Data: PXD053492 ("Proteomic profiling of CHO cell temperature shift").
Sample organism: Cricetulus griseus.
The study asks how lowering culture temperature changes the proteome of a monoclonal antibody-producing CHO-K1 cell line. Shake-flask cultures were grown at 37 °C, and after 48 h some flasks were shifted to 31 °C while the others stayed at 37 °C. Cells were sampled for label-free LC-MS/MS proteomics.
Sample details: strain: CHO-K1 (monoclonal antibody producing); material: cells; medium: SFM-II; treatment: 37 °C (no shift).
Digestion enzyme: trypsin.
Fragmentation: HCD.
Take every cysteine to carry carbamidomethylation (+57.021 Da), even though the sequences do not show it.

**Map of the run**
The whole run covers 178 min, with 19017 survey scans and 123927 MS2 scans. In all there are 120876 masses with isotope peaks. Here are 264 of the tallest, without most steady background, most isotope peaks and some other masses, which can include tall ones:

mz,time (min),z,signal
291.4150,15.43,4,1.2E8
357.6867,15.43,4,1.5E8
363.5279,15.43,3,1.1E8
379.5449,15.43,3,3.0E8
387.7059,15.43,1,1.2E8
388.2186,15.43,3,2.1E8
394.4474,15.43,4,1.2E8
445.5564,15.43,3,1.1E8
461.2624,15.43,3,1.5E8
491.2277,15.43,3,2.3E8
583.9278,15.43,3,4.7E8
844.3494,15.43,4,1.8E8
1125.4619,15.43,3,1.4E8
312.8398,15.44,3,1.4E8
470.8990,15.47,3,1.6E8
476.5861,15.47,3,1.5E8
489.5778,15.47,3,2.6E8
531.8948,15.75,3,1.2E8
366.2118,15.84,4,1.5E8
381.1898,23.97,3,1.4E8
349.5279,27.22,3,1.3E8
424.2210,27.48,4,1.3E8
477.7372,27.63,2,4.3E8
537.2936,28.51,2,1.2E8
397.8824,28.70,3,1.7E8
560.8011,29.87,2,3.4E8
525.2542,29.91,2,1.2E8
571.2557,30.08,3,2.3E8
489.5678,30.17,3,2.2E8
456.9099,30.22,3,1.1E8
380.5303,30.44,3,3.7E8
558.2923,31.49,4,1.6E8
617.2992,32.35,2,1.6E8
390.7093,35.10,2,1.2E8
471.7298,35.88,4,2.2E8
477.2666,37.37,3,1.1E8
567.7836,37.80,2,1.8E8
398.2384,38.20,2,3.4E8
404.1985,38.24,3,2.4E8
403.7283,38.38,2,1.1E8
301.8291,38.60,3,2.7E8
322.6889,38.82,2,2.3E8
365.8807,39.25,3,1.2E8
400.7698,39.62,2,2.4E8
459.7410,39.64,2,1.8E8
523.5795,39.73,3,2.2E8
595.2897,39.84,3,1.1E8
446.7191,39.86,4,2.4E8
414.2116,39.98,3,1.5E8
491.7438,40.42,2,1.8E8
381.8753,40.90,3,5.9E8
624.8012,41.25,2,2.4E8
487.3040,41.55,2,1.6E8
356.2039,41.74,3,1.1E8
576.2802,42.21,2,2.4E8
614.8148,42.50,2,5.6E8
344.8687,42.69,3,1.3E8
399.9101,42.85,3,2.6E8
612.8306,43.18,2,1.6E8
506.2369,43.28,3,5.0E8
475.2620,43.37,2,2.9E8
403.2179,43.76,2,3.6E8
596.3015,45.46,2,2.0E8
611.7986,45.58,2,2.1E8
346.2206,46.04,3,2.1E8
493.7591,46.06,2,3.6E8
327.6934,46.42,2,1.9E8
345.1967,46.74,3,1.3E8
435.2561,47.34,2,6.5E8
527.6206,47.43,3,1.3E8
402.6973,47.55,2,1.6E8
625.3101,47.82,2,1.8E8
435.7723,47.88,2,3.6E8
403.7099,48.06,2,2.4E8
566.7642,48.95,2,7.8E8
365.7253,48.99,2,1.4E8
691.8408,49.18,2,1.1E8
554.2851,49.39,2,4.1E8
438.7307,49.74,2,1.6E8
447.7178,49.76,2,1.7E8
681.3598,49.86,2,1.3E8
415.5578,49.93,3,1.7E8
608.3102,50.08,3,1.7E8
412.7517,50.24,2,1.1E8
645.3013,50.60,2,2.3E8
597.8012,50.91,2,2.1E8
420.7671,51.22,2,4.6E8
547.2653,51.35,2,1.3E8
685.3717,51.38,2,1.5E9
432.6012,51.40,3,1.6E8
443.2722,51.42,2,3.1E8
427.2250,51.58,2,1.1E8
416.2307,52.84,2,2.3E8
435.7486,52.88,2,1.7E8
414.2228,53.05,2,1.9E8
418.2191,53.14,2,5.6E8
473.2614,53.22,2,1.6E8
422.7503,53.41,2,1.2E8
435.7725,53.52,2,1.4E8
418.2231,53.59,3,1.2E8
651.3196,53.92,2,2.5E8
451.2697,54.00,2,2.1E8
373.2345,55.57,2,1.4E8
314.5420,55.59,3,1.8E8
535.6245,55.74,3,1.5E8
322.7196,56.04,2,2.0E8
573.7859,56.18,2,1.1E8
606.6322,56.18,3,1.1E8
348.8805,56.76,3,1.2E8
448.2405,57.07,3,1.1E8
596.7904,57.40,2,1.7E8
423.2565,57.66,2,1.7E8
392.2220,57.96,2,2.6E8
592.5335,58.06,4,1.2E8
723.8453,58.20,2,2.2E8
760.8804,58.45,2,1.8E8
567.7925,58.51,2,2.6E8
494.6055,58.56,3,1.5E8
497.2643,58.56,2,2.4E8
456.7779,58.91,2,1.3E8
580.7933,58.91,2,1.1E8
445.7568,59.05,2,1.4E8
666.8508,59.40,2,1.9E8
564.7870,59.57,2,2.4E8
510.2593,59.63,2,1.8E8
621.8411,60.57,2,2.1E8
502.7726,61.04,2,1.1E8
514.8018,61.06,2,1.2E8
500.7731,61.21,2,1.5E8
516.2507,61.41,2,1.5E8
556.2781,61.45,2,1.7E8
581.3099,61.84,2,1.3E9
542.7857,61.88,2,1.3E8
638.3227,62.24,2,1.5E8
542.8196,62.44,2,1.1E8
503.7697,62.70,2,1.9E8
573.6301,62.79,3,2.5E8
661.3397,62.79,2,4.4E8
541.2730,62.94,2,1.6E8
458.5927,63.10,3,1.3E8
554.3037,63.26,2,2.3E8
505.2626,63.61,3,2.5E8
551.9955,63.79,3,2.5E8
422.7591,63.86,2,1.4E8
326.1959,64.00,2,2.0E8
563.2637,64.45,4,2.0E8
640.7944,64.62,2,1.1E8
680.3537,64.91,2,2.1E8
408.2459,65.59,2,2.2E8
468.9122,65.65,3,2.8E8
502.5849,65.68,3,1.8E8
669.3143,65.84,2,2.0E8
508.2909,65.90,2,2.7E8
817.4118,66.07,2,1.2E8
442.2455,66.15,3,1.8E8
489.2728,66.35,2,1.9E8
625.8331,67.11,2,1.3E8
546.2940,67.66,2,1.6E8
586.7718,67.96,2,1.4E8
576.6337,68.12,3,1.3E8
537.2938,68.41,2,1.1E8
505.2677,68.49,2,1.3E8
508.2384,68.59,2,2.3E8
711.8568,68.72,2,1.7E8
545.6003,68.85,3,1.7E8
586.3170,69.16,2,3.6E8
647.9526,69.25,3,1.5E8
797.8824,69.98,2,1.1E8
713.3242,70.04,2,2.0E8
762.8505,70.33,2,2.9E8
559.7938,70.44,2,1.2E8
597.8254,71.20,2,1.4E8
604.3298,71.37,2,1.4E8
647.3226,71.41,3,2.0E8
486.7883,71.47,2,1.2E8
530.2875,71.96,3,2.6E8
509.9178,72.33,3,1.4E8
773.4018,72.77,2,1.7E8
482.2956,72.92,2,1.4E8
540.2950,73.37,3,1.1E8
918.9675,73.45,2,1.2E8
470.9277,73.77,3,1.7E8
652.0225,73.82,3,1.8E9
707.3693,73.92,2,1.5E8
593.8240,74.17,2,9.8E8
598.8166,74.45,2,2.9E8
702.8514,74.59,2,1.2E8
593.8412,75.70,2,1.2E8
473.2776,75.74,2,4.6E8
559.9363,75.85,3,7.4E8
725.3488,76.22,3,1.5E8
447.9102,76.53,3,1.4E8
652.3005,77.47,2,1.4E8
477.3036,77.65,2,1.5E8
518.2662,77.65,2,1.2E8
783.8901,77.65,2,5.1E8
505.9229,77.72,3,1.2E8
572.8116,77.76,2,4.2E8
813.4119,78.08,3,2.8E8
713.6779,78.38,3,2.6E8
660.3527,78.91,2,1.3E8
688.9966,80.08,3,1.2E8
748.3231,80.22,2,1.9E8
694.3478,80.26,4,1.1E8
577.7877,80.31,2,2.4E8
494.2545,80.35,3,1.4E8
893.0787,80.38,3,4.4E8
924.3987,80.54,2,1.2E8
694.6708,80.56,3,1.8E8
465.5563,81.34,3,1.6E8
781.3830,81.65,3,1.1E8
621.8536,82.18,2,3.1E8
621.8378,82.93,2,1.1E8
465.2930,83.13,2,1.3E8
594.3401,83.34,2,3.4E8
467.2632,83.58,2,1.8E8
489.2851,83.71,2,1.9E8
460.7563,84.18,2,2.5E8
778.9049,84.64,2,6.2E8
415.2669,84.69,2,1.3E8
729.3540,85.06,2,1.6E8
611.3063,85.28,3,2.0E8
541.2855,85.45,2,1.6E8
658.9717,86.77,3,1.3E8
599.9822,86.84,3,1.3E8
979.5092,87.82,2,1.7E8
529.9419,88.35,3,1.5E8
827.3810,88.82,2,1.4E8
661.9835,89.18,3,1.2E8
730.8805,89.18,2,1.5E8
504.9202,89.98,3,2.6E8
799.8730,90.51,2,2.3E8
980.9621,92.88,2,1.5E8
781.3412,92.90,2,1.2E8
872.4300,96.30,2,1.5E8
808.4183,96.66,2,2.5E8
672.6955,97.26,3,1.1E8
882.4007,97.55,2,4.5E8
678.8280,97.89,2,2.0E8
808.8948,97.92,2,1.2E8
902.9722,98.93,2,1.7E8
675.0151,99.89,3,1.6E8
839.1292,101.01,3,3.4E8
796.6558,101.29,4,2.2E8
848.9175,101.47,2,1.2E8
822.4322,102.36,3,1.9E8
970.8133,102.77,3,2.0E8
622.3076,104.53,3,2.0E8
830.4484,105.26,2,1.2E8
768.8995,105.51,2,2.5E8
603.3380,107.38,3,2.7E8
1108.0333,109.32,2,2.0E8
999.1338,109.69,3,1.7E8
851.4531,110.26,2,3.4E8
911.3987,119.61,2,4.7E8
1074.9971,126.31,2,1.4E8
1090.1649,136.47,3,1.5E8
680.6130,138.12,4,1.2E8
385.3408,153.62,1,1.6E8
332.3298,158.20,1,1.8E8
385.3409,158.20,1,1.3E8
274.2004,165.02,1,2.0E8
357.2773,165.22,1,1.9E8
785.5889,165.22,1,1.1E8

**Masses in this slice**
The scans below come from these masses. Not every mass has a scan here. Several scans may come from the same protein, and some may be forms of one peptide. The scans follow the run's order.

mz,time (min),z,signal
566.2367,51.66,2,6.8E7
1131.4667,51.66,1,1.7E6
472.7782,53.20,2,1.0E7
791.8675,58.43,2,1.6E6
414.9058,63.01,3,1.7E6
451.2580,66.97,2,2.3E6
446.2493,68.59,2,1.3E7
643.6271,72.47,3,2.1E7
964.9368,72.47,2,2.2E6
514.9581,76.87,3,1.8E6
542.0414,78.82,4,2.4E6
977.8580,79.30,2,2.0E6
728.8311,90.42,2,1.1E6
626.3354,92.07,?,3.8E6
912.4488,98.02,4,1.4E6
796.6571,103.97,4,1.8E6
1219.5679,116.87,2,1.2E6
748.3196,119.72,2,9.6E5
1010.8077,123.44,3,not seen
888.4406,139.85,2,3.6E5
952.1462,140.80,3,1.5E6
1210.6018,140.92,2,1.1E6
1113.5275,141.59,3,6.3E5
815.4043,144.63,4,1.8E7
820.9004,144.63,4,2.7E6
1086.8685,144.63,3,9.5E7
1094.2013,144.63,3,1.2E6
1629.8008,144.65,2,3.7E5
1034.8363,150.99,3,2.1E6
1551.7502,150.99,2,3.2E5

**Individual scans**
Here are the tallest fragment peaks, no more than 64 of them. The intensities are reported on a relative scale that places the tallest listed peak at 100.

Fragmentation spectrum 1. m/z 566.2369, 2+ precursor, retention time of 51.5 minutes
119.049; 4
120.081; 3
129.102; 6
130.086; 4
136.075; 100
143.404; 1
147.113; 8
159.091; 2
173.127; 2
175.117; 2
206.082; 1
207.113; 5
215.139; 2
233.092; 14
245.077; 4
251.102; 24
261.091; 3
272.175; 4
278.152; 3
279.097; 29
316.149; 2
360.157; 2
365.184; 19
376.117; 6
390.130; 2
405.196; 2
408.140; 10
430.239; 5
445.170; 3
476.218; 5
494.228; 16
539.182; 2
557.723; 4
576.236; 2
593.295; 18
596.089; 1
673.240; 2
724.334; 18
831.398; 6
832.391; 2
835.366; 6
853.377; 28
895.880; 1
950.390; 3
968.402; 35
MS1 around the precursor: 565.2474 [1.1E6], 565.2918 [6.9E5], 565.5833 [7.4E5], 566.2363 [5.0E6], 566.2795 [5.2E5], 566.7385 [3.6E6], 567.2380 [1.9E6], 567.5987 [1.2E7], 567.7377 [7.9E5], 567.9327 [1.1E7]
Identified fragments:
147.113 y(1) +K
278.152 y(2) +M
365.184 y(3) +S
494.228 y(4) +E
593.295 y(5) +V
724.334 y(6) +M
853.377 y(7) +E
968.402 y(8) +D
279.097 b(2) +YD
408.140 b(3) +E
539.182 b(4) +M
129.102 y(1)-H2O
130.086 y(1)-NH3
476.218 y(4)-H2O
835.366 y(7)-H2O
950.390 y(8)-H2O
390.130 b(3)-H2O
251.102 a(2)
557.723 precursor-NH3(2+)
245.077 internal DE
261.091 internal EM
316.149 internal VES
360.157 internal EMV
376.117 internal DEM
136.075 imm Y
Suggested sequence: YDEMVESMK
Match probability: 99%
Other candidates: -

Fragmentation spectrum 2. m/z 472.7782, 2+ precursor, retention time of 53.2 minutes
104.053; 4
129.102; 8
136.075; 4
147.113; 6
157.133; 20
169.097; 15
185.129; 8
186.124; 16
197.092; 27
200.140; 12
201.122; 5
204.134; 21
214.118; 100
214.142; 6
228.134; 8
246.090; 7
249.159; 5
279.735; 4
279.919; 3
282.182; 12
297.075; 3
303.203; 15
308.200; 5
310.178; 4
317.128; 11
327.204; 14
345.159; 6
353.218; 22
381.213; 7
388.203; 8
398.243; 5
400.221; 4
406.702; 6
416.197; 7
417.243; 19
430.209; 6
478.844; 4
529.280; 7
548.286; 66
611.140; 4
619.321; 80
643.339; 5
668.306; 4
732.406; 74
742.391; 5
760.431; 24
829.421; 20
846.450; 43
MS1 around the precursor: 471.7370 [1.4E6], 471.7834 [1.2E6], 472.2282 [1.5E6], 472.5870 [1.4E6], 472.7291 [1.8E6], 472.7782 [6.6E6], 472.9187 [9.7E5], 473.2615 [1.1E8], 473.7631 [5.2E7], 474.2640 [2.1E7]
Identified fragments: none made
Suggested sequence: no peptide assigned
Seems to contain ions of: VNLAMNVGK (2+), giving y(1) 147.113, y(2) 204.134, b(2) 214.118, y(3) 303.203, b(3) 327.204, b(4) 398.243, y(4) 417.243, b(5) 529.280, y(5) 548.286, y(6) 619.321, y(7) 732.406, b(7) 742.391, y(8) 846.450

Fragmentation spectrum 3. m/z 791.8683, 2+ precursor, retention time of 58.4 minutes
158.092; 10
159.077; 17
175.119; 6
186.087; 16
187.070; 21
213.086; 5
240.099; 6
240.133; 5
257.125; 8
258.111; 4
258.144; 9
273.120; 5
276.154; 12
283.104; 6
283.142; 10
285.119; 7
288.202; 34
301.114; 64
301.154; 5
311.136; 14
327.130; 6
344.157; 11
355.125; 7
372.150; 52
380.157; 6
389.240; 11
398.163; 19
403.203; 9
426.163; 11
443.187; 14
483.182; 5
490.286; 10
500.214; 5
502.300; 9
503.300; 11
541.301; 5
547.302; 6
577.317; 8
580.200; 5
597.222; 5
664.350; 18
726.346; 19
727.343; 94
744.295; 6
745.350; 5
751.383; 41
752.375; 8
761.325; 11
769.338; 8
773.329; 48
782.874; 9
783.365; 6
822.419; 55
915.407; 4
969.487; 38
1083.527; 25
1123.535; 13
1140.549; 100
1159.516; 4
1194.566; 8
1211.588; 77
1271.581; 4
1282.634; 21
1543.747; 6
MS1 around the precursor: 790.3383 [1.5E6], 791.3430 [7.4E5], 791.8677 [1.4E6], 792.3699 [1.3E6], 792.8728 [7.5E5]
Identified fragments:
276.154 y(2) +EK
389.240 y(3) +L
490.286 y(4) +T
577.317 y(5) +S
664.350 y(6) +S
751.383 y(7) +S
822.419 y(8) +A
969.487 y(9) +F
1083.527 y(10) +N
1140.549 y(11) +G
1211.588 y(12) +A
1282.634 y(13) +A
187.070 b(2) +DA
301.114 b(3) +N
372.150 b(4) +A
443.187 b(5) +A
500.214 b(6) +G
761.325 b(8) +NF
258.144 y(2)-H2O
403.203 y(8)-NH3(2+)
1123.535 y(11)-NH3
1194.566 y(12)-NH3
283.104 b(3)-H2O
355.125 b(4)-NH3
426.163 b(5)-NH3
483.182 b(6)-NH3
597.222 b(7)-NH3
744.295 b(8)-NH3
159.077 a(2)
273.120 a(3)
344.157 a(4)
783.365 precursor-NH3(2+)
158.092 internal AN-CO
186.087 internal AN
257.125 internal ANA
Suggested sequence: DANAAGNFASSSTLEK
Match probability: 99%
Other candidates: -

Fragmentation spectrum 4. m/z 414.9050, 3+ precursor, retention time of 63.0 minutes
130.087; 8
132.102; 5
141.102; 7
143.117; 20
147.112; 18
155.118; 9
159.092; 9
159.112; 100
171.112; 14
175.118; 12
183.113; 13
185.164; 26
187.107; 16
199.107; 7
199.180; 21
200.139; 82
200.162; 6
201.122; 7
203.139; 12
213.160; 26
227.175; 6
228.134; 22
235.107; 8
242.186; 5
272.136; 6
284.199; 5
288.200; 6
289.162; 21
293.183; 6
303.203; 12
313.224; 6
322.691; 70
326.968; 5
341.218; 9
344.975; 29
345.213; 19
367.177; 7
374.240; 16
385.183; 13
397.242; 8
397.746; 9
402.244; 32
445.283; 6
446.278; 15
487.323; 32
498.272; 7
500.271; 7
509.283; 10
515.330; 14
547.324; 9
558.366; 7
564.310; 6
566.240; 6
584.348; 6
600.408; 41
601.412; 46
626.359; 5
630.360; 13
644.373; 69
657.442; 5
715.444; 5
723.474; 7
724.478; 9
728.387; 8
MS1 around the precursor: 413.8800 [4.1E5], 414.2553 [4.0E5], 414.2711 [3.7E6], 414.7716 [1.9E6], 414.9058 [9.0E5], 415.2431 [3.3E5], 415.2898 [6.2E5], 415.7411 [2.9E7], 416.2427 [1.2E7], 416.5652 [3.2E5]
Identified fragments:
175.118 y(1) +R
289.162 y(2) +N
402.244 y(3) +L
515.330 y(4) +L
630.360 y(5) +D
242.186 b(2) +LK
500.271 b(4) +EE
728.387 b(6) +ID
272.136 y(2)-NH3
Suggested sequence: LKEEIDLLNR
Match probability: 90%
Other candidates: -
Apparently also in the isolation window: NLILAGVK (2+), giving y(1) 147.112, b(2) 228.134, y(3) 303.203, b(3) 341.218, y(4) 374.240, y(5) 487.323, y(6) 600.408

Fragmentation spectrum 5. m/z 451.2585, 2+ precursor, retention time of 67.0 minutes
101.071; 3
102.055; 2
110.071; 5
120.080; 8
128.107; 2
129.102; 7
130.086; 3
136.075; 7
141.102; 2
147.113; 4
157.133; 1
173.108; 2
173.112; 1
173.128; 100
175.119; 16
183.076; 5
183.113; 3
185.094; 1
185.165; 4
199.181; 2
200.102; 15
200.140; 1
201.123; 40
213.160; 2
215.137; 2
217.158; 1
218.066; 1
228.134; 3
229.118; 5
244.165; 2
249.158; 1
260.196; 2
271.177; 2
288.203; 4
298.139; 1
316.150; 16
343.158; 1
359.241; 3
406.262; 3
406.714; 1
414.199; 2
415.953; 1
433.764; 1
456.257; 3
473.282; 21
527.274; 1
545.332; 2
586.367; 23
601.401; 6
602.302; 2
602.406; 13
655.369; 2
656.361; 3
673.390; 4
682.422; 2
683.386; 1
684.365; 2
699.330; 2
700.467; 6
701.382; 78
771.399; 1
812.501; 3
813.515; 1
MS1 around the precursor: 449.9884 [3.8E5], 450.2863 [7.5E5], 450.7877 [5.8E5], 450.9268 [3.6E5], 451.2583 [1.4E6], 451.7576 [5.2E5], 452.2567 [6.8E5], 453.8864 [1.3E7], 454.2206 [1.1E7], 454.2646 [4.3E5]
Identified fragments:
175.119 y(1) +R
288.203 y(2) +L
359.241 y(3) +A
473.282 y(4) +N
586.367 y(5) +I
201.123 b(2) +SL
316.150 b(3) +D
271.177 y(2)-NH3
456.257 y(4)-NH3
683.386 y(6)-H2O
684.365 y(6)-NH3
183.113 b(2)-H2O
298.139 b(3)-H2O
173.128 a(2)
200.140 internal IN-CO
228.134 internal IN
229.118 internal LD
343.158 internal DIN
414.199 internal DINA
Suggested sequence: SLDINALR
Match probability: 99%
Other candidates: -

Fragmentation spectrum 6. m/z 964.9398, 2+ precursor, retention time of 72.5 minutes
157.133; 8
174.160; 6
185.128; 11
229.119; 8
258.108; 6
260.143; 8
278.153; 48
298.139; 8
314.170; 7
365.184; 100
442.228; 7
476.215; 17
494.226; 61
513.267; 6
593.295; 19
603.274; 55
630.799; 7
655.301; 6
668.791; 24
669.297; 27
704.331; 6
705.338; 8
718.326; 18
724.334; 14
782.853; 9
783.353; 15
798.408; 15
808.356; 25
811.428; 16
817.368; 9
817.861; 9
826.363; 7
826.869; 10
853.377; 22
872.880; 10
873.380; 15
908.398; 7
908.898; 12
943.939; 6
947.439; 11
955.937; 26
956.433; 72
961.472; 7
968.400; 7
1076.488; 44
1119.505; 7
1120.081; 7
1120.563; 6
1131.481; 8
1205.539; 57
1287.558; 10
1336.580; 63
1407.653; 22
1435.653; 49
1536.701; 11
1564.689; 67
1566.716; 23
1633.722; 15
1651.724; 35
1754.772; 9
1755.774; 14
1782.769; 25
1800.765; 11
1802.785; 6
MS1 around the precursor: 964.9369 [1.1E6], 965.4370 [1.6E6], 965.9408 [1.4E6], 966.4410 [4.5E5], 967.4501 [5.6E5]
Relative to scan 1, this peptide measures about 797.41 Da heavier. Recurring here: scan 1's y(2), y(3), y(4), y(5), y(6), y(7) and y(8). Moved by the same mass: that scan's b(2) to 1076.488 (b(9) here), b(3) to 1205.539 (b(10) here), b(4) to 1336.580 (b(11) here).
Identified fragments:
278.153 y(2) +MK
365.184 y(3) +S
494.226 y(4) +E
593.295 y(5) +V
724.334 y(6) +M
853.377 y(7) +E
968.400 y(8) +D
1287.558 y(10) +RY
808.356 y(13)(2+) +QAE
872.880 y(14)(2+) +E
908.398 y(15)(2+) +A
185.128 b(2) +LA
314.170 b(3) +E
442.228 b(4) +Q
513.267 b(5) +A
798.408 b(7) +ER
961.472 b(8) +Y
1076.488 b(9) +D
1205.539 b(10) +E
603.274 b(10)(2+)
1336.580 b(11) +M
668.791 b(11)(2+)
1435.653 b(12) +V
718.326 b(12)(2+)
1564.689 b(13) +E
782.853 b(13)(2+)
1651.724 b(14) +S
826.363 b(14)(2+)
1782.769 b(15) +M
260.143 y(2)-H2O
476.215 y(4)-H2O
1633.722 b(14)-H2O
817.368 b(14)-H2O(2+)
157.133 a(2)
1407.653 a(12)
1536.701 a(13)
1754.772 a(15)
955.937 precursor-H2O(2+)
956.433 precursor-NH3(2+)
229.119 internal VE
258.108 internal EQ
669.297 b(11)(2+) iso1
783.353 b(13)(2+) iso1
826.869 b(14)(2+) iso1
873.380 y(14)(2+) iso1
908.898 y(15)(2+) iso1
1755.774 a(15) iso1
Suggested sequence: LAEQAERYDEMVESMK
Match probability: 99%
Other candidates: -

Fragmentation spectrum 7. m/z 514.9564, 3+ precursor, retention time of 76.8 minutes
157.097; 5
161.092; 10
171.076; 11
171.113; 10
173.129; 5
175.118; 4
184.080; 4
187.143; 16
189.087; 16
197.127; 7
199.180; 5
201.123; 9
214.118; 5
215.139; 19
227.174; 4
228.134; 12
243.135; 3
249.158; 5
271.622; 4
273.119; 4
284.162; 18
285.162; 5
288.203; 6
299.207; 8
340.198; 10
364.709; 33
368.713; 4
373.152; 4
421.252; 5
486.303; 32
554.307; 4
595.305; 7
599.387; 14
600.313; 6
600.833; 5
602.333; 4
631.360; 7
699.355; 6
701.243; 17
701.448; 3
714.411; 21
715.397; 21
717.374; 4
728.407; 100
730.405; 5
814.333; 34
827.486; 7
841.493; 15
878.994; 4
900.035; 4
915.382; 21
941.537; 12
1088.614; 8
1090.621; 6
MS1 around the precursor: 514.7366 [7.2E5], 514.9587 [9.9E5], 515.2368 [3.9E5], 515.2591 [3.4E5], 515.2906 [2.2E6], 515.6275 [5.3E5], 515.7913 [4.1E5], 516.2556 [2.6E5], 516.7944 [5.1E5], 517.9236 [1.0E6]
Identified fragments:
486.303 y(4)
599.387 y(5) +L
714.411 y(6) +D
827.486 y(7) +I
941.537 y(8) +N
1088.614 y(9) +F
715.397 y(13)(2+)
171.113 b(2) +LG
228.134 b(3) +G
602.333 b(6) +VQF
600.313 y(10)-NH3(2+)
699.355 b(7)-NH3
214.118 internal GGV
340.198 internal PNK
Suggested sequence: LGGVQFNIDLPNKK
Match probability: 99%
Other candidates: -

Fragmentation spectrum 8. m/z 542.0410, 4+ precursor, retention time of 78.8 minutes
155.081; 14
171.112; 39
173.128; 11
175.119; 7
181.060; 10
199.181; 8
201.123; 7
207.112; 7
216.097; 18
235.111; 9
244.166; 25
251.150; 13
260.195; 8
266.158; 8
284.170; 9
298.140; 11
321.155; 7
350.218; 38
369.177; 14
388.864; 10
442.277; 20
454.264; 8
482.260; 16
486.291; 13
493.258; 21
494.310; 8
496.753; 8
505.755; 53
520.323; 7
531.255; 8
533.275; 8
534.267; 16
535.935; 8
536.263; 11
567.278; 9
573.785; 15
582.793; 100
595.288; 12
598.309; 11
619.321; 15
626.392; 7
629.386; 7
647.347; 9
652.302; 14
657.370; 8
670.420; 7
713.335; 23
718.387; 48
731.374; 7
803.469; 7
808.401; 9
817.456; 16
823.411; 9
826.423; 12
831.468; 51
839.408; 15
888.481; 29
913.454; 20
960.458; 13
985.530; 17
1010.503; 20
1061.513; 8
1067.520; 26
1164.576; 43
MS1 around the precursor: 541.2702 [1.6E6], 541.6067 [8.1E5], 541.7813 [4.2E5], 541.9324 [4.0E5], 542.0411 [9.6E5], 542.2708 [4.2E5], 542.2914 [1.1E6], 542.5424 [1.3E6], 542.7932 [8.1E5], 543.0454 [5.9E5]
Identified fragments:
284.170 y(2) +HK
598.309 y(4) +QW
713.335 y(5) +D
826.423 y(6) +L
913.454 y(7) +S
1010.503 y(8) +P
505.755 y(8)(2+)
1067.520 y(9) +G
534.267 y(9)(2+)
1164.576 y(10) +P
582.793 y(10)(2+)
388.864 y(10)(3+)
823.411 y(15)(2+)
171.112 b(2) +AV
520.323 b(5) +VLH
817.456 b(8) +PAE
266.158 y(2)-H2O
808.401 y(6)-H2O
496.753 y(8)-H2O(2+)
573.785 y(10)-H2O(2+)
155.081 internal PG
173.128 internal SL-CO
201.123 internal SL
251.150 internal LH
298.140 internal PAE
350.218 internal VLH
369.177 internal PAEA
482.260 internal PAEAL
567.278 internal PGPSLD
Suggested sequence: AVVLHPAEALPGPSLDQWHK
Match probability: 99%
Other candidates: -

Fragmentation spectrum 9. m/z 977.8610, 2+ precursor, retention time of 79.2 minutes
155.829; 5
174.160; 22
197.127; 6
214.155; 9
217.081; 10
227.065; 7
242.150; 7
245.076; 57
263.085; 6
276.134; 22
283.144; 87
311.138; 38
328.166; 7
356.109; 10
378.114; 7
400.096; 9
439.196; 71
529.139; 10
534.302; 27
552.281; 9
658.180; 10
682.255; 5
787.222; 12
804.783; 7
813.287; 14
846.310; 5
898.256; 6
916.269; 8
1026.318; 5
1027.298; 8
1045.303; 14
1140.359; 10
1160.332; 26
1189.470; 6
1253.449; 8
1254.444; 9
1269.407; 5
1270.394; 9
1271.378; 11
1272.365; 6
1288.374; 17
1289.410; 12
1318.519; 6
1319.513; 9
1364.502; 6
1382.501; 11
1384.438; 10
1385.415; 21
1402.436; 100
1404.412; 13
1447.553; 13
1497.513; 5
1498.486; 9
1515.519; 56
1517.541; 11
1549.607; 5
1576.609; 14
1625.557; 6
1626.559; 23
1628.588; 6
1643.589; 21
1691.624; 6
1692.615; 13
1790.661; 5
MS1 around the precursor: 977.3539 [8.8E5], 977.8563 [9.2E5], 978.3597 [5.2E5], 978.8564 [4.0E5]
Identified fragments: none made
Suggested sequence: none found

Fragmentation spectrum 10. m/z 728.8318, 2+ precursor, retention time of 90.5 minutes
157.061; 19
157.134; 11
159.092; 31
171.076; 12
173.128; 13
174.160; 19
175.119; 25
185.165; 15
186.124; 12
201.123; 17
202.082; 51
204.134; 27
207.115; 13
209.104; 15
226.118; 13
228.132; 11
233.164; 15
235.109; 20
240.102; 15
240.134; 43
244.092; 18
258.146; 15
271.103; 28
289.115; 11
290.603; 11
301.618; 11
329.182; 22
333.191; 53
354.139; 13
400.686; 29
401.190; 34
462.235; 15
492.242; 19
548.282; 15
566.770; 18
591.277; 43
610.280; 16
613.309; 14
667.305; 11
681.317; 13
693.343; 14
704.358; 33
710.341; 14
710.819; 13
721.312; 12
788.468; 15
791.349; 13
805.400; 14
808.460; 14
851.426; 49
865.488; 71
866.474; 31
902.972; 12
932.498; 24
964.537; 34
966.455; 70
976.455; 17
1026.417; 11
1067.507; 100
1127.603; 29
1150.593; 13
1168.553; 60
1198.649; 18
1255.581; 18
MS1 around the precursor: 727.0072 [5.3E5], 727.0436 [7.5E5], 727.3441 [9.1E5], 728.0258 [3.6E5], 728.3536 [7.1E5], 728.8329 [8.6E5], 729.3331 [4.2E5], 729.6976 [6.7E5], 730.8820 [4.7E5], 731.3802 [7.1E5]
Identified fragments:
333.191 y(2) +WK
462.235 y(3) +E
591.277 y(4) +E
704.358 y(5) +L
851.426 y(6) +F
966.455 y(7) +D
1067.507 y(8) +T
1168.553 y(9) +T
1255.581 y(10) +S
202.082 b(3) +SGG
289.115 b(4) +S
271.103 b(4)-H2O
159.092 imm W
Suggested sequence: SGGSTTDFLEEWK
Match probability: 99%
Other candidates: -

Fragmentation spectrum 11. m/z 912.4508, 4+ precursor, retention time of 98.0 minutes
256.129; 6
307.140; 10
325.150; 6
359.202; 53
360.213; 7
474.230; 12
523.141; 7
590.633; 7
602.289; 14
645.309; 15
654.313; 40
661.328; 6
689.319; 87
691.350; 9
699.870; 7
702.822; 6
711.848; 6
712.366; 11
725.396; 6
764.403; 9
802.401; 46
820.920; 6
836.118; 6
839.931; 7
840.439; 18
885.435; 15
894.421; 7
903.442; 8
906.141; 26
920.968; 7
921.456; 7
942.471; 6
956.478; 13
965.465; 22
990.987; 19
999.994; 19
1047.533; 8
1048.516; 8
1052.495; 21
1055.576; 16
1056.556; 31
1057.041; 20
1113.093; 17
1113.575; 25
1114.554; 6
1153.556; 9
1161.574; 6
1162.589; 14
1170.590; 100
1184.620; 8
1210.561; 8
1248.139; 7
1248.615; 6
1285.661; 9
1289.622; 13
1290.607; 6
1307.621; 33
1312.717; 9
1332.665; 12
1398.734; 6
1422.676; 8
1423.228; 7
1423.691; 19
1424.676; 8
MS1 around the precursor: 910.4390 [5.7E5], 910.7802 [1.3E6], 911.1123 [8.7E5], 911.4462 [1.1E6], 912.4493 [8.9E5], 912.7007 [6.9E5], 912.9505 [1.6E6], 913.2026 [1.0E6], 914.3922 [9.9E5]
Identified fragments:
359.202 y(3) +PSR
474.230 y(4) +D
602.289 y(5) +Q
689.319 y(6) +S
802.401 y(7) +L
965.465 y(8) +Y
1052.495 y(9) +S
1153.556 y(10) +T
1210.561 y(11) +G
1307.621 y(12) +P
654.313 y(12)(2+)
1422.676 y(13) +D
1184.620 b(10)
1285.661 b(11) +T
1398.734 b(12) +I
699.870 b(12)(2+)
820.920 b(14)(2+) +QN
885.435 b(15)(2+) +E
590.633 b(15)(3+)
920.968 b(16)(2+) +A
956.478 b(17)(2+) +A
999.994 b(18)(2+) +S
1056.556 b(19)(2+) +L
1113.093 b(20)(2+) +L
1170.590 b(21)(2+) +D
1423.228 b(26)(2+)
1289.622 y(12)-H2O
1290.607 y(12)-NH3
645.309 y(12)-H2O(2+)
702.822 y(13)-H2O(2+)
691.350 b(12)-NH3(2+)
990.987 b(18)-H2O(2+)
1047.533 b(19)-H2O(2+)
1161.574 b(21)-H2O(2+)
1332.665 b(25)-H2O(2+)
256.129 internal PGT
Suggested sequence: KREDAITQQNTIQNEAASLLDPGTSYLSQDPSR
Match probability: 99%
Other candidates: -

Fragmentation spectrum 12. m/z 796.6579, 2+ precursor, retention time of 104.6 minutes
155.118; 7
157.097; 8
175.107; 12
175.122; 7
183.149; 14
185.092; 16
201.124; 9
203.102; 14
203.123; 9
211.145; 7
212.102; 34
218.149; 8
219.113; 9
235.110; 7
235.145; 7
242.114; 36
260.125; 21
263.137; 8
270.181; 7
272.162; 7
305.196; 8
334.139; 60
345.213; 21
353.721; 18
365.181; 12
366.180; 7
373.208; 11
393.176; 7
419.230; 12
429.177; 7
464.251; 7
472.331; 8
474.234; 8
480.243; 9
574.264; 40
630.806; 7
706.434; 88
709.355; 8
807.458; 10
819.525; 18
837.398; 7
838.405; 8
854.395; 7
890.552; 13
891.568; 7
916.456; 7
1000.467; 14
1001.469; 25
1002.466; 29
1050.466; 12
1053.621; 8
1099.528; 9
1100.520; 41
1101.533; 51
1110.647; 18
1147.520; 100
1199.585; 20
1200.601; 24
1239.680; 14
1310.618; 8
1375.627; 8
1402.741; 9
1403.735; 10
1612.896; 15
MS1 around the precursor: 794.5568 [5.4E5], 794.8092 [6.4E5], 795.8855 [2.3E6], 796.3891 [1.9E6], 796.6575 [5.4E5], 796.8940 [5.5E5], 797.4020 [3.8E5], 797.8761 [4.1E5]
Identified fragments: none made
Suggested sequence: no peptide assigned
Seems to contain ions of: GTAYVVYEDIFDAK (2+), giving y(2) 218.149, b(4) 393.176, y(4) 480.243, y(7) 837.398, y(8) 1000.467, y(9) 1099.528

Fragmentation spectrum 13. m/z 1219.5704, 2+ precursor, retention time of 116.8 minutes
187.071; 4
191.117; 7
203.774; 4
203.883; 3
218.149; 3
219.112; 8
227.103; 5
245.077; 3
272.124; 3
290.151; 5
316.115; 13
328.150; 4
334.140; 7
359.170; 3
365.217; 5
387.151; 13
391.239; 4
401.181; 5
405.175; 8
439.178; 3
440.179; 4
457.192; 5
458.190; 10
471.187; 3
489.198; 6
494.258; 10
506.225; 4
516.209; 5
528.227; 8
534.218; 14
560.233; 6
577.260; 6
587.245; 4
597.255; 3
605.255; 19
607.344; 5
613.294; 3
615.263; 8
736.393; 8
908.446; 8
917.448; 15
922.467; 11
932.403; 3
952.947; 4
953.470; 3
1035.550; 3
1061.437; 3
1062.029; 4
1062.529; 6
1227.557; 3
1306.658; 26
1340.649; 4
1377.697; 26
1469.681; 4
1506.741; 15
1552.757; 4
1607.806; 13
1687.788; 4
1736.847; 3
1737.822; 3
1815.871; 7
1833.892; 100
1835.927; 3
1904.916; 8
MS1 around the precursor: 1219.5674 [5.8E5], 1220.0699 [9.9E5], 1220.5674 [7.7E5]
Identified fragments:
218.149 y(2) +AK
365.217 y(3) +F
494.258 y(4) +E
607.344 y(5) +I
736.393 y(6) +E
922.467 y(7) +W
1035.550 y(8) +L
1306.658 y(11) +SPS
1377.697 y(12) +A
1506.741 y(13) +E
1607.806 y(14) +T
1736.847 y(15) +E
1833.892 y(16) +P
917.448 y(16)(2+)
1904.916 y(17) +A
219.112 b(2) +AF
290.151 b(3) +A
405.175 b(4) +D
534.218 b(5) +E
605.255 b(6) +A
932.403 b(9) +PET
1061.437 b(10) +E
1815.871 y(16)-H2O
908.446 y(16)-H2O(2+)
516.209 b(5)-H2O
587.245 b(6)-H2O
191.117 a(2)
506.225 a(5)
577.260 a(6)
187.071 internal AD
227.103 internal PE
245.077 internal DE
272.124 internal SPS
316.115 internal ADE
328.150 internal PET
334.140 internal FAD
387.151 internal ADEA
457.192 internal PETE
528.227 internal PETEA
613.294 internal PSLWE
615.263 internal PETEAS
Suggested sequence: AFADEAPETEASPSLWEIEFAK
Match probability: 99%
Other candidates: -

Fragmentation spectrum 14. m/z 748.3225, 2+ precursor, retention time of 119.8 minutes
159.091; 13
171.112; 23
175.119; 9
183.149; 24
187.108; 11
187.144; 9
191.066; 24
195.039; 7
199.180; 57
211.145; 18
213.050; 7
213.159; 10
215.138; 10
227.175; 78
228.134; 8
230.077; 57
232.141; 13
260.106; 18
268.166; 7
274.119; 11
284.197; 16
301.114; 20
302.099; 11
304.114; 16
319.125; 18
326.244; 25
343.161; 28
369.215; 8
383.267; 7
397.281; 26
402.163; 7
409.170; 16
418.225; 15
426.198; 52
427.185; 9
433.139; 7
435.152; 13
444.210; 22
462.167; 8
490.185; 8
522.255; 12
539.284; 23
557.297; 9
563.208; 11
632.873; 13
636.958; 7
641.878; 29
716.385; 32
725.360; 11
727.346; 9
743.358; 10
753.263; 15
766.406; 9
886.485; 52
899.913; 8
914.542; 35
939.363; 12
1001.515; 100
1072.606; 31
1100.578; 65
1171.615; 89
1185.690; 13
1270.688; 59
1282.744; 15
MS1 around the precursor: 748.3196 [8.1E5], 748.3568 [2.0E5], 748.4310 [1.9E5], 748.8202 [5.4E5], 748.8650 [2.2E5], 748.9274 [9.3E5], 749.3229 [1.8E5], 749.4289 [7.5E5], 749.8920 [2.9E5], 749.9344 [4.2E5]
Identified fragments:
191.066 y(2) +GD
319.125 y(3) +Q
753.263 y(7)
939.363 y(8) +W
230.077 b(2) +DN
343.161 b(3) +L
444.210 b(4) +T
557.297 b(5) +L
743.358 b(6) +W
301.114 y(3)-H2O
302.099 y(3)-NH3
433.139 y(4)-NH3
213.050 b(2)-NH3
426.198 b(4)-H2O
427.185 b(4)-NH3
539.284 b(5)-H2O
725.360 b(6)-H2O
304.114 internal TSD
435.152 internal TSDM
462.167 internal SDMQ
159.091 imm W
Suggested sequence: DNLTLWTSDMQGD
Match probability: 99%
Other candidates: -

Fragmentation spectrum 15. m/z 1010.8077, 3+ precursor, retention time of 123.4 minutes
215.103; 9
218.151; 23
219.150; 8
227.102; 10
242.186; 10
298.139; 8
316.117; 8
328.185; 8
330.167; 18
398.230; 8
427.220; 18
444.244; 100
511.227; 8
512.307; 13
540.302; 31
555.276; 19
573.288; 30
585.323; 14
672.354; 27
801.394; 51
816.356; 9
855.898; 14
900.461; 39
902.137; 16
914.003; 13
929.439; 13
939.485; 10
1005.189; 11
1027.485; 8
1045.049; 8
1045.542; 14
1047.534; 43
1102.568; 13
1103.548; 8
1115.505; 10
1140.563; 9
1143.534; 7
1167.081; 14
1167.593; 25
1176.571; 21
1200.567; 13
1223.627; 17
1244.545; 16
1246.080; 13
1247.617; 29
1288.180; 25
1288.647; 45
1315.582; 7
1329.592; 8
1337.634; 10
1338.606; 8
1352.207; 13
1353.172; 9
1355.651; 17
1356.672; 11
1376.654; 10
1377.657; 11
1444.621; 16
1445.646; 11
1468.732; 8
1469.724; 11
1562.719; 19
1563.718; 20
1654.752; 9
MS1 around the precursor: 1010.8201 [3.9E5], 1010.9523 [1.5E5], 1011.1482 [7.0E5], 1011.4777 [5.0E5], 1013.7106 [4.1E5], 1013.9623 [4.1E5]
Identified fragments:
218.151 y(2) +AK
444.244 y(4) +PE
573.288 y(5) +E
672.354 y(6) +V
801.394 y(7) +E
900.461 y(8) +V
1047.534 y(9) +F
1176.571 y(10) +E
1247.617 y(11) +A
1376.654 y(12) +E
1562.719 y(14) +GE
1246.080 y(24)(2+)
330.167 b(3) +SLE
427.220 b(4) +P
540.302 b(5) +L
1355.651 b(14)
1468.732 b(15) +L
555.276 y(5)-H2O
1337.634 b(14)-H2O
512.307 a(5)
227.102 internal EP
298.139 internal PEA
328.185 internal VEV
1377.657 y(12) iso1
1469.724 b(15) iso1
1563.718 y(14) iso1
Suggested sequence: SLEPLPSSGPDFGALGEEAEFVEVEPEAK
Match probability: 90%
Other candidates: -

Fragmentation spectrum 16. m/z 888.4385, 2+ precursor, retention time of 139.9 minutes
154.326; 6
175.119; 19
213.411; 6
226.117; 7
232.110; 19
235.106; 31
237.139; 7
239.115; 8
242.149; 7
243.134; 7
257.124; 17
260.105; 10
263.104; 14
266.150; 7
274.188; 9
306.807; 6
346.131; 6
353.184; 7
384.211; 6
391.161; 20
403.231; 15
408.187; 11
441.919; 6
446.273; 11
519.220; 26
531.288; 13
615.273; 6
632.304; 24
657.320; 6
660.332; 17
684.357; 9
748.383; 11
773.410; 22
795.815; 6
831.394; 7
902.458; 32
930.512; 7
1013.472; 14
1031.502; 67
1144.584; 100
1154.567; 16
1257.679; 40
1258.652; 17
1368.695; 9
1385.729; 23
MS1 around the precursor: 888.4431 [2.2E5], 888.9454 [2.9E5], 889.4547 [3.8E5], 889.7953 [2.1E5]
Identified fragments:
175.119 y(1) +R
274.188 y(2) +V
403.231 y(3) +E
531.288 y(4) +Q
660.332 y(5) +E
773.410 y(6) +L
902.458 y(7) +E
1031.502 y(8) +E
1144.584 y(9) +L
1257.679 y(10) +L
1385.729 y(11) +Q
263.104 b(2) +DF
391.161 b(3) +Q
519.220 b(4) +Q
632.304 b(5) +L
1368.695 y(11)-NH3
684.357 y(11)-H2O(2+)
615.273 b(5)-NH3
235.106 a(2)
242.149 internal QL
243.134 internal LE
257.124 internal QQ
Suggested sequence: DFQQLLEELEQEVR
Match probability: 99%
Other candidates: -

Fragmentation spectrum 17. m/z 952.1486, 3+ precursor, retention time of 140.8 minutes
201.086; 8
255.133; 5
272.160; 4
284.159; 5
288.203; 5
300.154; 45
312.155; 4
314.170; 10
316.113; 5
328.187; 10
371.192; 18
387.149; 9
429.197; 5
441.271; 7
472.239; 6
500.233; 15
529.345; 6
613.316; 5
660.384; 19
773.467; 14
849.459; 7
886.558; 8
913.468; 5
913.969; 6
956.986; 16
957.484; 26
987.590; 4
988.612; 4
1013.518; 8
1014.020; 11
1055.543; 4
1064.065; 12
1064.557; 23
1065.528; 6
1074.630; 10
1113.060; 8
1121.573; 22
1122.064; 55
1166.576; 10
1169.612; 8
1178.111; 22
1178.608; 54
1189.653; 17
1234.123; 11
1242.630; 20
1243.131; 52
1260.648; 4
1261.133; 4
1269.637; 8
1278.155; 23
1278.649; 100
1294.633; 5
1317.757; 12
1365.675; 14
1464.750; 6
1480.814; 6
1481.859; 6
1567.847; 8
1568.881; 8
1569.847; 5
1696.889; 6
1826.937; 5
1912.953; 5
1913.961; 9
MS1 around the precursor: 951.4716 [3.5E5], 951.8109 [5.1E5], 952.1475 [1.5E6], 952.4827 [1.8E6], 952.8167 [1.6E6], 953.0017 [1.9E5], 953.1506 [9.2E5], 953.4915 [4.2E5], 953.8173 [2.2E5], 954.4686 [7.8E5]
Identified fragments:
288.203 y(2) +LR
529.345 y(4) +QL
660.384 y(5) +M
773.467 y(6) +I
886.558 y(7) +L
987.590 y(8) +T
1074.630 y(9) +S
1189.653 y(10) +D
1317.757 y(11) +K
1480.814 y(12) +Y
1567.847 y(13) +S
1696.889 y(14) +E
913.468 y(15)(2+) +E
1912.953 y(16) +S
956.986 y(16)(2+)
1013.518 y(17)(2+) +L
1121.573 y(19)(2+) +DT
1178.111 y(20)(2+) +L
1242.630 y(21)(2+) +E
1278.155 y(22)(2+) +A
300.154 b(3) +DAI
371.192 b(4) +A
500.233 b(5) +E
613.316 b(6) +L
1055.543 y(18)-NH3(2+)
1113.060 y(19)-NH3(2+)
1234.123 y(21)-NH3(2+)
1269.637 y(22)-NH3(2+)
272.160 a(3)
472.239 a(5)
201.086 internal AE
314.170 internal IAE
429.197 internal AELD
913.969 y(15)(2+) iso1
957.484 y(16)(2+) iso1
1014.020 y(17)(2+) iso1
1178.608 y(20)(2+) iso1
1243.131 y(21)(2+) iso1
1913.961 y(16) iso1
Suggested sequence: DAIAELDTLSEESYKDSTLIMQLLR
Match probability: 99%
Other candidates: -

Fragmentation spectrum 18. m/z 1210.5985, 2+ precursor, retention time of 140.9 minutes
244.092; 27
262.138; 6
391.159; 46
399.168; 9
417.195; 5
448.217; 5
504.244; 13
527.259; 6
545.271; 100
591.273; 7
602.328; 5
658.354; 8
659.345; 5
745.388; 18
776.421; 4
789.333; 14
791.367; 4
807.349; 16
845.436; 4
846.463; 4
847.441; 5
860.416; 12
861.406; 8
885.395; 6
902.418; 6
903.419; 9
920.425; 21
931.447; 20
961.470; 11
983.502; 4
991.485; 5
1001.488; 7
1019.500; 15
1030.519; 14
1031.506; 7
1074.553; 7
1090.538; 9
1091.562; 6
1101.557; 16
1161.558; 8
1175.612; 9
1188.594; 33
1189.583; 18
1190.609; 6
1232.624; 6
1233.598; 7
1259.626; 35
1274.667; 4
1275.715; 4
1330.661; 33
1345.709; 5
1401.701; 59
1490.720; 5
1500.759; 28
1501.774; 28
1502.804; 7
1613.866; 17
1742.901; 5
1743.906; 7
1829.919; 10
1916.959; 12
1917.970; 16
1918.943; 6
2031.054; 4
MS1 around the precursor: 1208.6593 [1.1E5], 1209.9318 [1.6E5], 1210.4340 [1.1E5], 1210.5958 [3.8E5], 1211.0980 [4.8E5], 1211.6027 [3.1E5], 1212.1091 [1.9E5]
Identified fragments:
262.138 y(2) +DK
448.217 y(3) +W
545.271 y(4) +P
658.354 y(5) +L
745.388 y(6) +S
860.416 y(7) +D
931.447 y(8) +A
1030.519 y(9) +V
1101.557 y(10) +A
1188.594 y(11) +S
1259.626 y(12) +A
1330.661 y(13) +A
1401.701 y(14) +A
1500.759 y(15) +V
1613.866 y(16) +L
1742.901 y(17) +E
1829.919 y(18) +S
1916.959 y(19) +S
244.092 b(2) +NE
391.159 b(3) +F
504.244 b(4) +L
591.273 b(5) +S
807.349 b(7) +SE
920.425 b(8) +L
1019.500 b(9) +V
1090.538 b(10) +A
1161.558 b(11) +A
1232.624 b(12) +A
527.259 y(4)-H2O
789.333 b(7)-H2O
902.418 b(8)-H2O
903.419 b(8)-NH3
1001.488 b(9)-H2O
399.168 internal PWD
417.195 internal LSSE
1501.774 y(15) iso1
1743.906 y(17) iso1
1917.970 y(19) iso1
Suggested sequence: NEFLSSELVAAASAVADSLPWDK
Match probability: 99%
Other candidates: -

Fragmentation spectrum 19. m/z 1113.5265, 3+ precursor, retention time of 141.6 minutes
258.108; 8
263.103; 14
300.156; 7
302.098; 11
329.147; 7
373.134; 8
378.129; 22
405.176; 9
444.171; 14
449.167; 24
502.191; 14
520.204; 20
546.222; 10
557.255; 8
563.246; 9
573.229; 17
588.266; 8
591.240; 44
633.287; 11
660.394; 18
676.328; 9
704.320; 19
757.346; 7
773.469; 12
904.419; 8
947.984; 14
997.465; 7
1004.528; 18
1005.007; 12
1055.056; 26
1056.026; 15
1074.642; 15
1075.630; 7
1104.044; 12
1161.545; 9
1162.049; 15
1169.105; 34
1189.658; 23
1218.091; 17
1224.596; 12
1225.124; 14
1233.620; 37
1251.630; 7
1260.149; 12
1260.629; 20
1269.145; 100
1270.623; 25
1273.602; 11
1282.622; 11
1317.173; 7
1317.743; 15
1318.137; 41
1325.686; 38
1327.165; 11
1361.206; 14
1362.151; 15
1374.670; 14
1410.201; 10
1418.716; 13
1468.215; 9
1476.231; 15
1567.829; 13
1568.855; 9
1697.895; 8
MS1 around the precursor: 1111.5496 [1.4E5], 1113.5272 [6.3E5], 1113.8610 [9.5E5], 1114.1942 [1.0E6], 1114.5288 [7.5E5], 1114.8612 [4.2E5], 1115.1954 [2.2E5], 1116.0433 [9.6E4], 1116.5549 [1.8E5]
Against scan 17, this peptide measures about 484.13 Da heavier. Shared peaks include scan 17's y(5), y(6), y(9), y(10), y(11) and y(13).
Identified fragments:
660.394 y(5)
773.469 y(6) +I
1074.642 y(9) +STL
1189.658 y(10) +D
1317.743 y(11) +K
1567.829 y(13) +SY
1104.044 y(18)(2+)
1161.545 y(19)(2+) +D
1218.091 y(20)(2+) +L
1282.622 y(21)(2+) +E
1318.137 y(22)(2+) +A
1374.670 y(23)(2+) +I
1410.201 y(24)(2+) +A
405.176 b(4)
520.204 b(5) +D
591.240 b(6) +A
704.320 b(7) +I
904.419 b(9) +AE
947.984 y(16)-H3PO4(2+)
1004.528 y(17)-H3PO4(2+)
1055.056 y(18)-H3PO4(2+)
1169.105 y(20)-H3PO4(2+)
1233.620 y(21)-H3PO4(2+)
1273.602 y(21)-H2O(2+)
1269.145 y(22)-H3PO4(2+)
1325.686 y(23)-H3PO4(2+)
1361.206 y(24)-H3PO4(2+)
1418.716 y(25)-H3PO4(2+)
1476.231 y(26)-H3PO4(2+)
502.191 b(5)-H2O
573.229 b(6)-H2O
757.346 b(8)-H2O
563.246 a(6)
676.328 a(7)
263.103 internal FD
300.156 internal DAI
302.098 internal DDA
378.129 internal FDD
449.167 internal AFDD
1162.049 y(19)(2+) iso1
Suggested sequence: AAFDDAIAELDTLS(ph)EESYKDSTLIMQLLR
Match probability: 80%
Other candidates: AAFDDAIAELDTLSEES(ph)YKDSTLIMQLLR [15%]

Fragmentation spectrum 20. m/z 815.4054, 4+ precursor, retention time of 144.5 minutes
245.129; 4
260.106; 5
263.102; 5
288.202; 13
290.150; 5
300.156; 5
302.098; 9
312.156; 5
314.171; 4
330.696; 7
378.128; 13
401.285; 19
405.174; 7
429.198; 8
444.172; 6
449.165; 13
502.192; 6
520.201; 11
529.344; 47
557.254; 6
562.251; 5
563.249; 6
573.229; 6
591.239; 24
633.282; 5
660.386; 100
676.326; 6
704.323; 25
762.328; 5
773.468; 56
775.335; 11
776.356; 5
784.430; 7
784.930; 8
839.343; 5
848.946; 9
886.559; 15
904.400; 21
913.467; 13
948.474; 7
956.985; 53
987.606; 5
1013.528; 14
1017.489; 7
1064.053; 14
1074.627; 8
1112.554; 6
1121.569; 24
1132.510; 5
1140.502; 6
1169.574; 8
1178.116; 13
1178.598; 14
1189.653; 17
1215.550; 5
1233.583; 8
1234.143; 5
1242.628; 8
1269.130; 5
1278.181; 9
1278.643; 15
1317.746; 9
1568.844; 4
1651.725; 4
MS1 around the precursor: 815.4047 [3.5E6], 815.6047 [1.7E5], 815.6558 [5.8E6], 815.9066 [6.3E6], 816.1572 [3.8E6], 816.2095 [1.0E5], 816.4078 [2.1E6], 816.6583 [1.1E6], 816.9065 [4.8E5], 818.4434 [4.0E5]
Against scan 17, this peptide measures about 404.17 Da heavier. Recurring here: that scan's y(10), y(11), y(15)(2+), y(16)(2+), y(17)(2+), y(19)(2+), y(20)(2+) and y(21)(2+). Shifted by that mass: that scan's b(3) to 704.323 (b(7) here), b(5) to 904.400 (b(9) here), b(6) to 1017.489 (b(10) here).
Identified fragments:
288.202 y(2) +LR
401.285 y(3) +L
529.344 y(4) +Q
660.386 y(5) +M
330.696 y(5)(2+)
773.468 y(6) +I
886.559 y(7) +L
987.606 y(8) +T
1074.627 y(9) +S
1189.653 y(10) +D
1317.746 y(11) +K
784.430 y(13)(2+) +SY
848.946 y(14)(2+) +E
913.467 y(15)(2+) +E
956.985 y(16)(2+) +S
1013.528 y(17)(2+) +L
1064.053 y(18)(2+) +T
1121.569 y(19)(2+) +D
1178.116 y(20)(2+) +L
1242.628 y(21)(2+) +E
290.150 b(3) +AAF
405.174 b(4) +D
520.201 b(5) +D
591.239 b(6) +A
704.323 b(7) +I
904.400 b(9) +AE
1017.489 b(10) +L
1132.510 b(11) +D
948.474 y(16)-NH3(2+)
1112.554 y(19)-H2O(2+)
1169.574 y(20)-NH3(2+)
1269.130 y(22)-H2O(2+)
502.192 b(5)-H2O
573.229 b(6)-H2O
1215.550 b(12)-H2O
676.326 a(7)
245.129 internal IM
260.106 internal MQ
263.102 internal FD
300.156 internal DAI
302.098 internal DDA
314.171 internal IAE
378.128 internal FDD
429.198 internal AELD
449.165 internal AFDD
784.930 y(13)(2+) iso1
Suggested sequence: AAFDDAIAELDTLSEESYKDSTLIMQLLR
Match probability: 99%
Other candidates: -

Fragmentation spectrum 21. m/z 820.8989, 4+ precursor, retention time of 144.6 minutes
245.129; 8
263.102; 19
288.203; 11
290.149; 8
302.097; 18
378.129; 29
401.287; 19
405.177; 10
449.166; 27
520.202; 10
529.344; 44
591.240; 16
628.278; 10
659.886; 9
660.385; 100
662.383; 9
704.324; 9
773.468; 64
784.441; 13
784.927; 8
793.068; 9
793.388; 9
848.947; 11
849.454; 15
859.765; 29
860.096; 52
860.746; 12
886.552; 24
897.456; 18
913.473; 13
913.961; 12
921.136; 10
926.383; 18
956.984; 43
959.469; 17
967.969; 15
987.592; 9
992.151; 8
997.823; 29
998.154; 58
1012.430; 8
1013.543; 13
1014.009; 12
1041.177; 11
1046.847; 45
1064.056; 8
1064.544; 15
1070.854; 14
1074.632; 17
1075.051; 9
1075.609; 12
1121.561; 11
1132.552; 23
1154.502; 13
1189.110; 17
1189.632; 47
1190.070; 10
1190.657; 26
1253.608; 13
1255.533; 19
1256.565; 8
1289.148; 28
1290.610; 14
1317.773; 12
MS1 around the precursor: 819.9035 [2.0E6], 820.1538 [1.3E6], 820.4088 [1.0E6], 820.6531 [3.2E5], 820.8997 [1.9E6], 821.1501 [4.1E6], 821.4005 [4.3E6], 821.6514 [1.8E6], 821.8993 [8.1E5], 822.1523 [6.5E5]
Against scan 20, this peptide measures about 21.97 Da heavier. The peaks in common include that scan's y(9), y(11), y(13)(2+), y(14)(2+), y(15)(2+), y(16)(2+), y(17)(2+) and y(18)(2+). Shifted by that mass, divided by the ion's charge: that scan's b(11) to 1154.502, y(19)(2+) to 1132.552, y(20)(2+) to 1189.110, y(21)(2+) to 1253.608.
Identified fragments:
288.203 y(2) +LR
401.287 y(3) +L
529.344 y(4) +Q
660.385 y(5) +M
773.468 y(6) +I
886.552 y(7) +L
987.592 y(8) +T
1074.632 y(9) +S
1317.773 y(11) +KD
784.441 y(13)(2+) +SY
848.947 y(14)(2+) +E
913.473 y(15)(2+) +E
956.984 y(16)(2+) +S
1013.543 y(17)(2+) +L
1064.056 y(18)(2+) +T
1132.552 y(19)(2+) +D(na)
1189.110 y(20)(2+) +L
793.068 y(20)(3+)
1253.608 y(21)(2+) +E
1289.148 y(22)(2+) +A
859.765 y(22)(3+)
897.456 y(23)(3+) +I
921.136 y(24)(3+) +A
959.469 y(25)(3+) +D
997.823 y(26)(3+) +D
1046.847 y(27)(3+) +F
290.149 b(3) +AAF
405.177 b(4) +D
520.202 b(5) +D
591.240 b(6) +A
704.324 b(7) +I
1154.502 b(11)
1255.533 b(12) +T
263.102 internal FD
302.097 internal DDA
378.129 internal FDD
449.166 internal AFDD
849.454 y(14)(2+) iso1
860.096 y(22)(3+) iso1
998.154 y(26)(3+) iso1
Suggested sequence: AAFDDAIAELDTLSEESYKDSTLIMQLLR plus a sodium ion in place of a proton (+21.982 Da), site not determined
Match probability: 90%
Other candidates: -

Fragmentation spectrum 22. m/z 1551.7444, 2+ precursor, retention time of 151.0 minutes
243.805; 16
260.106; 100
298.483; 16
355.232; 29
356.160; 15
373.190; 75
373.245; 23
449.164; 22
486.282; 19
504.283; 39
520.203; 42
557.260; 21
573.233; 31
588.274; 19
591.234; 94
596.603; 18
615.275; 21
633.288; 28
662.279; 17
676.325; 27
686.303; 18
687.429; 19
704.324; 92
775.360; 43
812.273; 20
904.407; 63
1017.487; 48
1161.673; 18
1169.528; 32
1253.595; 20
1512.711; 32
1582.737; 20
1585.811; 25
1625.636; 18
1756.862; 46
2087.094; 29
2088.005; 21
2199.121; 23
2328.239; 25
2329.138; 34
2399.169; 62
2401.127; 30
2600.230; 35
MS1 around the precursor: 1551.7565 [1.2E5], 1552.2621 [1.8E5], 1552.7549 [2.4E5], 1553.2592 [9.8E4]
Against scan 20, the neutral mass is about 156.12 Da lighter. Recurring here: scan 20's b(5), b(6), b(7), b(9) and b(10).
Identified fragments:
373.245 y(3) +QLL
504.283 y(4) +M
1756.862 y(15)
2199.121 y(19)
2399.169 y(21) +AE
520.203 b(5)
591.234 b(6) +A
704.324 b(7) +I
775.360 b(8) +A
904.407 b(9) +E
1017.487 b(10) +L
355.232 y(3)-H2O
573.233 b(6)-H2O
676.325 a(7)
260.106 internal MQ
373.190 internal IMQ
449.164 internal AFDD
Suggested sequence: AAFDDAIAELDTLSEESYKDSTLIMQLL
Match probability: 90%
Other candidates: -

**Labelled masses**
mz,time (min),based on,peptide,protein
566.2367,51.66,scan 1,YDEMVESMK,14-3-3 protein epsilon (A0A8C2LRM9)
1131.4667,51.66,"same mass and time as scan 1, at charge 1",YDEMVESMK,14-3-3 protein epsilon (A0A8C2LRM9)
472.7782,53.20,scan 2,unknown,-
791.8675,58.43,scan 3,DANAAGNFASSSTLEK,Pawr
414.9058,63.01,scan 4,LKEEIDLLNR,Pawr
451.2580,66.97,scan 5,SLDINALR,Smap2
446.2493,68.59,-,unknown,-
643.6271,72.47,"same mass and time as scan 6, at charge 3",LAEQAERYDEMVESMK,14-3-3 protein epsilon (A0A8C2LRM9)
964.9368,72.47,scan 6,LAEQAERYDEMVESMK,14-3-3 protein epsilon (A0A8C2LRM9)
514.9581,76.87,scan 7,LGGVQFNIDLPNKK,Atox1
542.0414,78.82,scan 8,AVVLHPAEALPGPSLDQWHK,ADP-ribosylation factor-like protein 6-interacting protein 4 (A0A061I9H6)
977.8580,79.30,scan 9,unknown,-
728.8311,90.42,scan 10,SGGSTTDFLEEWK,Pawr
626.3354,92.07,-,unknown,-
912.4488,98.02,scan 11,KREDAITQQNTIQNEAASLLDPGTSYLSQDPSR,Pawr
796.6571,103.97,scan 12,unknown,-
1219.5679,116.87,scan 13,AFADEAPETEASPSLWEIEFAK,Mrps31
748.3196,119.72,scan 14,DNLTLWTSDMQGD,14-3-3 protein epsilon (A0A8C2LRM9)
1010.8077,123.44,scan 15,SLEPLPSSGPDFGALGEEAEFVEVEPEAK,Samm50
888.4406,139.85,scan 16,DFQQLLEELEQEVR,ADP-ribosylation factor-like protein 6-interacting protein 4 (A0A061I9H6)
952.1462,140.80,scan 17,DAIAELDTLSEESYKDSTLIMQLLR,14-3-3 protein epsilon (A0A8C2LRM9)
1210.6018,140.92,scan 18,NEFLSSELVAAASAVADSLPWDK,Mrps31
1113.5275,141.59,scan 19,AAFDDAIAELDTLS(ph)EESYKDSTLIMQLLR (site uncertain),14-3-3 protein epsilon (A0A8C2LRM9)
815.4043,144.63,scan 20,AAFDDAIAELDTLSEESYKDSTLIMQLLR,14-3-3 protein epsilon (A0A8C2LRM9)
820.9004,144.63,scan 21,AAFDDAIAELDTLSEESYKDSTLIMQLLR + a sodium ion in place of a proton (+21.982 Da) (site open),14-3-3 protein epsilon (A0A8C2LRM9)
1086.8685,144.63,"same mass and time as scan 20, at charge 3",AAFDDAIAELDTLSEESYKDSTLIMQLLR,14-3-3 protein epsilon (A0A8C2LRM9)
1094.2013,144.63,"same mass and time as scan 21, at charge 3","AAFDDAIAELDTLSEESYKDSTLIMQLLR plus a sodium ion in place of a proton (+21.982 Da), site not determined",14-3-3 protein epsilon (A0A8C2LRM9)
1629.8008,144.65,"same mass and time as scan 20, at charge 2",AAFDDAIAELDTLSEESYKDSTLIMQLLR,14-3-3 protein epsilon (A0A8C2LRM9)
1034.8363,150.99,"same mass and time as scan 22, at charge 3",AAFDDAIAELDTLSEESYKDSTLIMQLL,14-3-3 protein epsilon (A0A8C2LRM9)
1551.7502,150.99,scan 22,AAFDDAIAELDTLSEESYKDSTLIMQLL,14-3-3 protein epsilon (A0A8C2LRM9)

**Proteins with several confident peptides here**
- Scans 1, 6, 14, 17, 19, 20, 21 and 22: 6 peptides of 14-3-3 protein epsilon (LOC100753603, A0A8C2LRM9). These scans cover residues 13-28 and 197-238 of its 255 residues.
- Scans 3, 4, 10 and 11: 4 peptides of PRKC apoptosis WT1 regulator protein isoform X2 (Pawr, A0A8C2LVC2). These scans cover residues 8-20, 180-212, 247-262 and 295-304 of its 332 residues.
- Scans 8 and 16: 2 peptides of ADP-ribosylation factor-like protein 6-interacting protein 4 (H671_4g11593, A0A061I9H6). These scans cover residues 55-68 and 293-312 of its 429 residues.
- Scans 13 and 18: 2 peptides of Small ribosomal subunit protein mS31 (Mrps31, A0A061IIF5). These scans cover residues 139-161 and 255-276 of its 387 residues.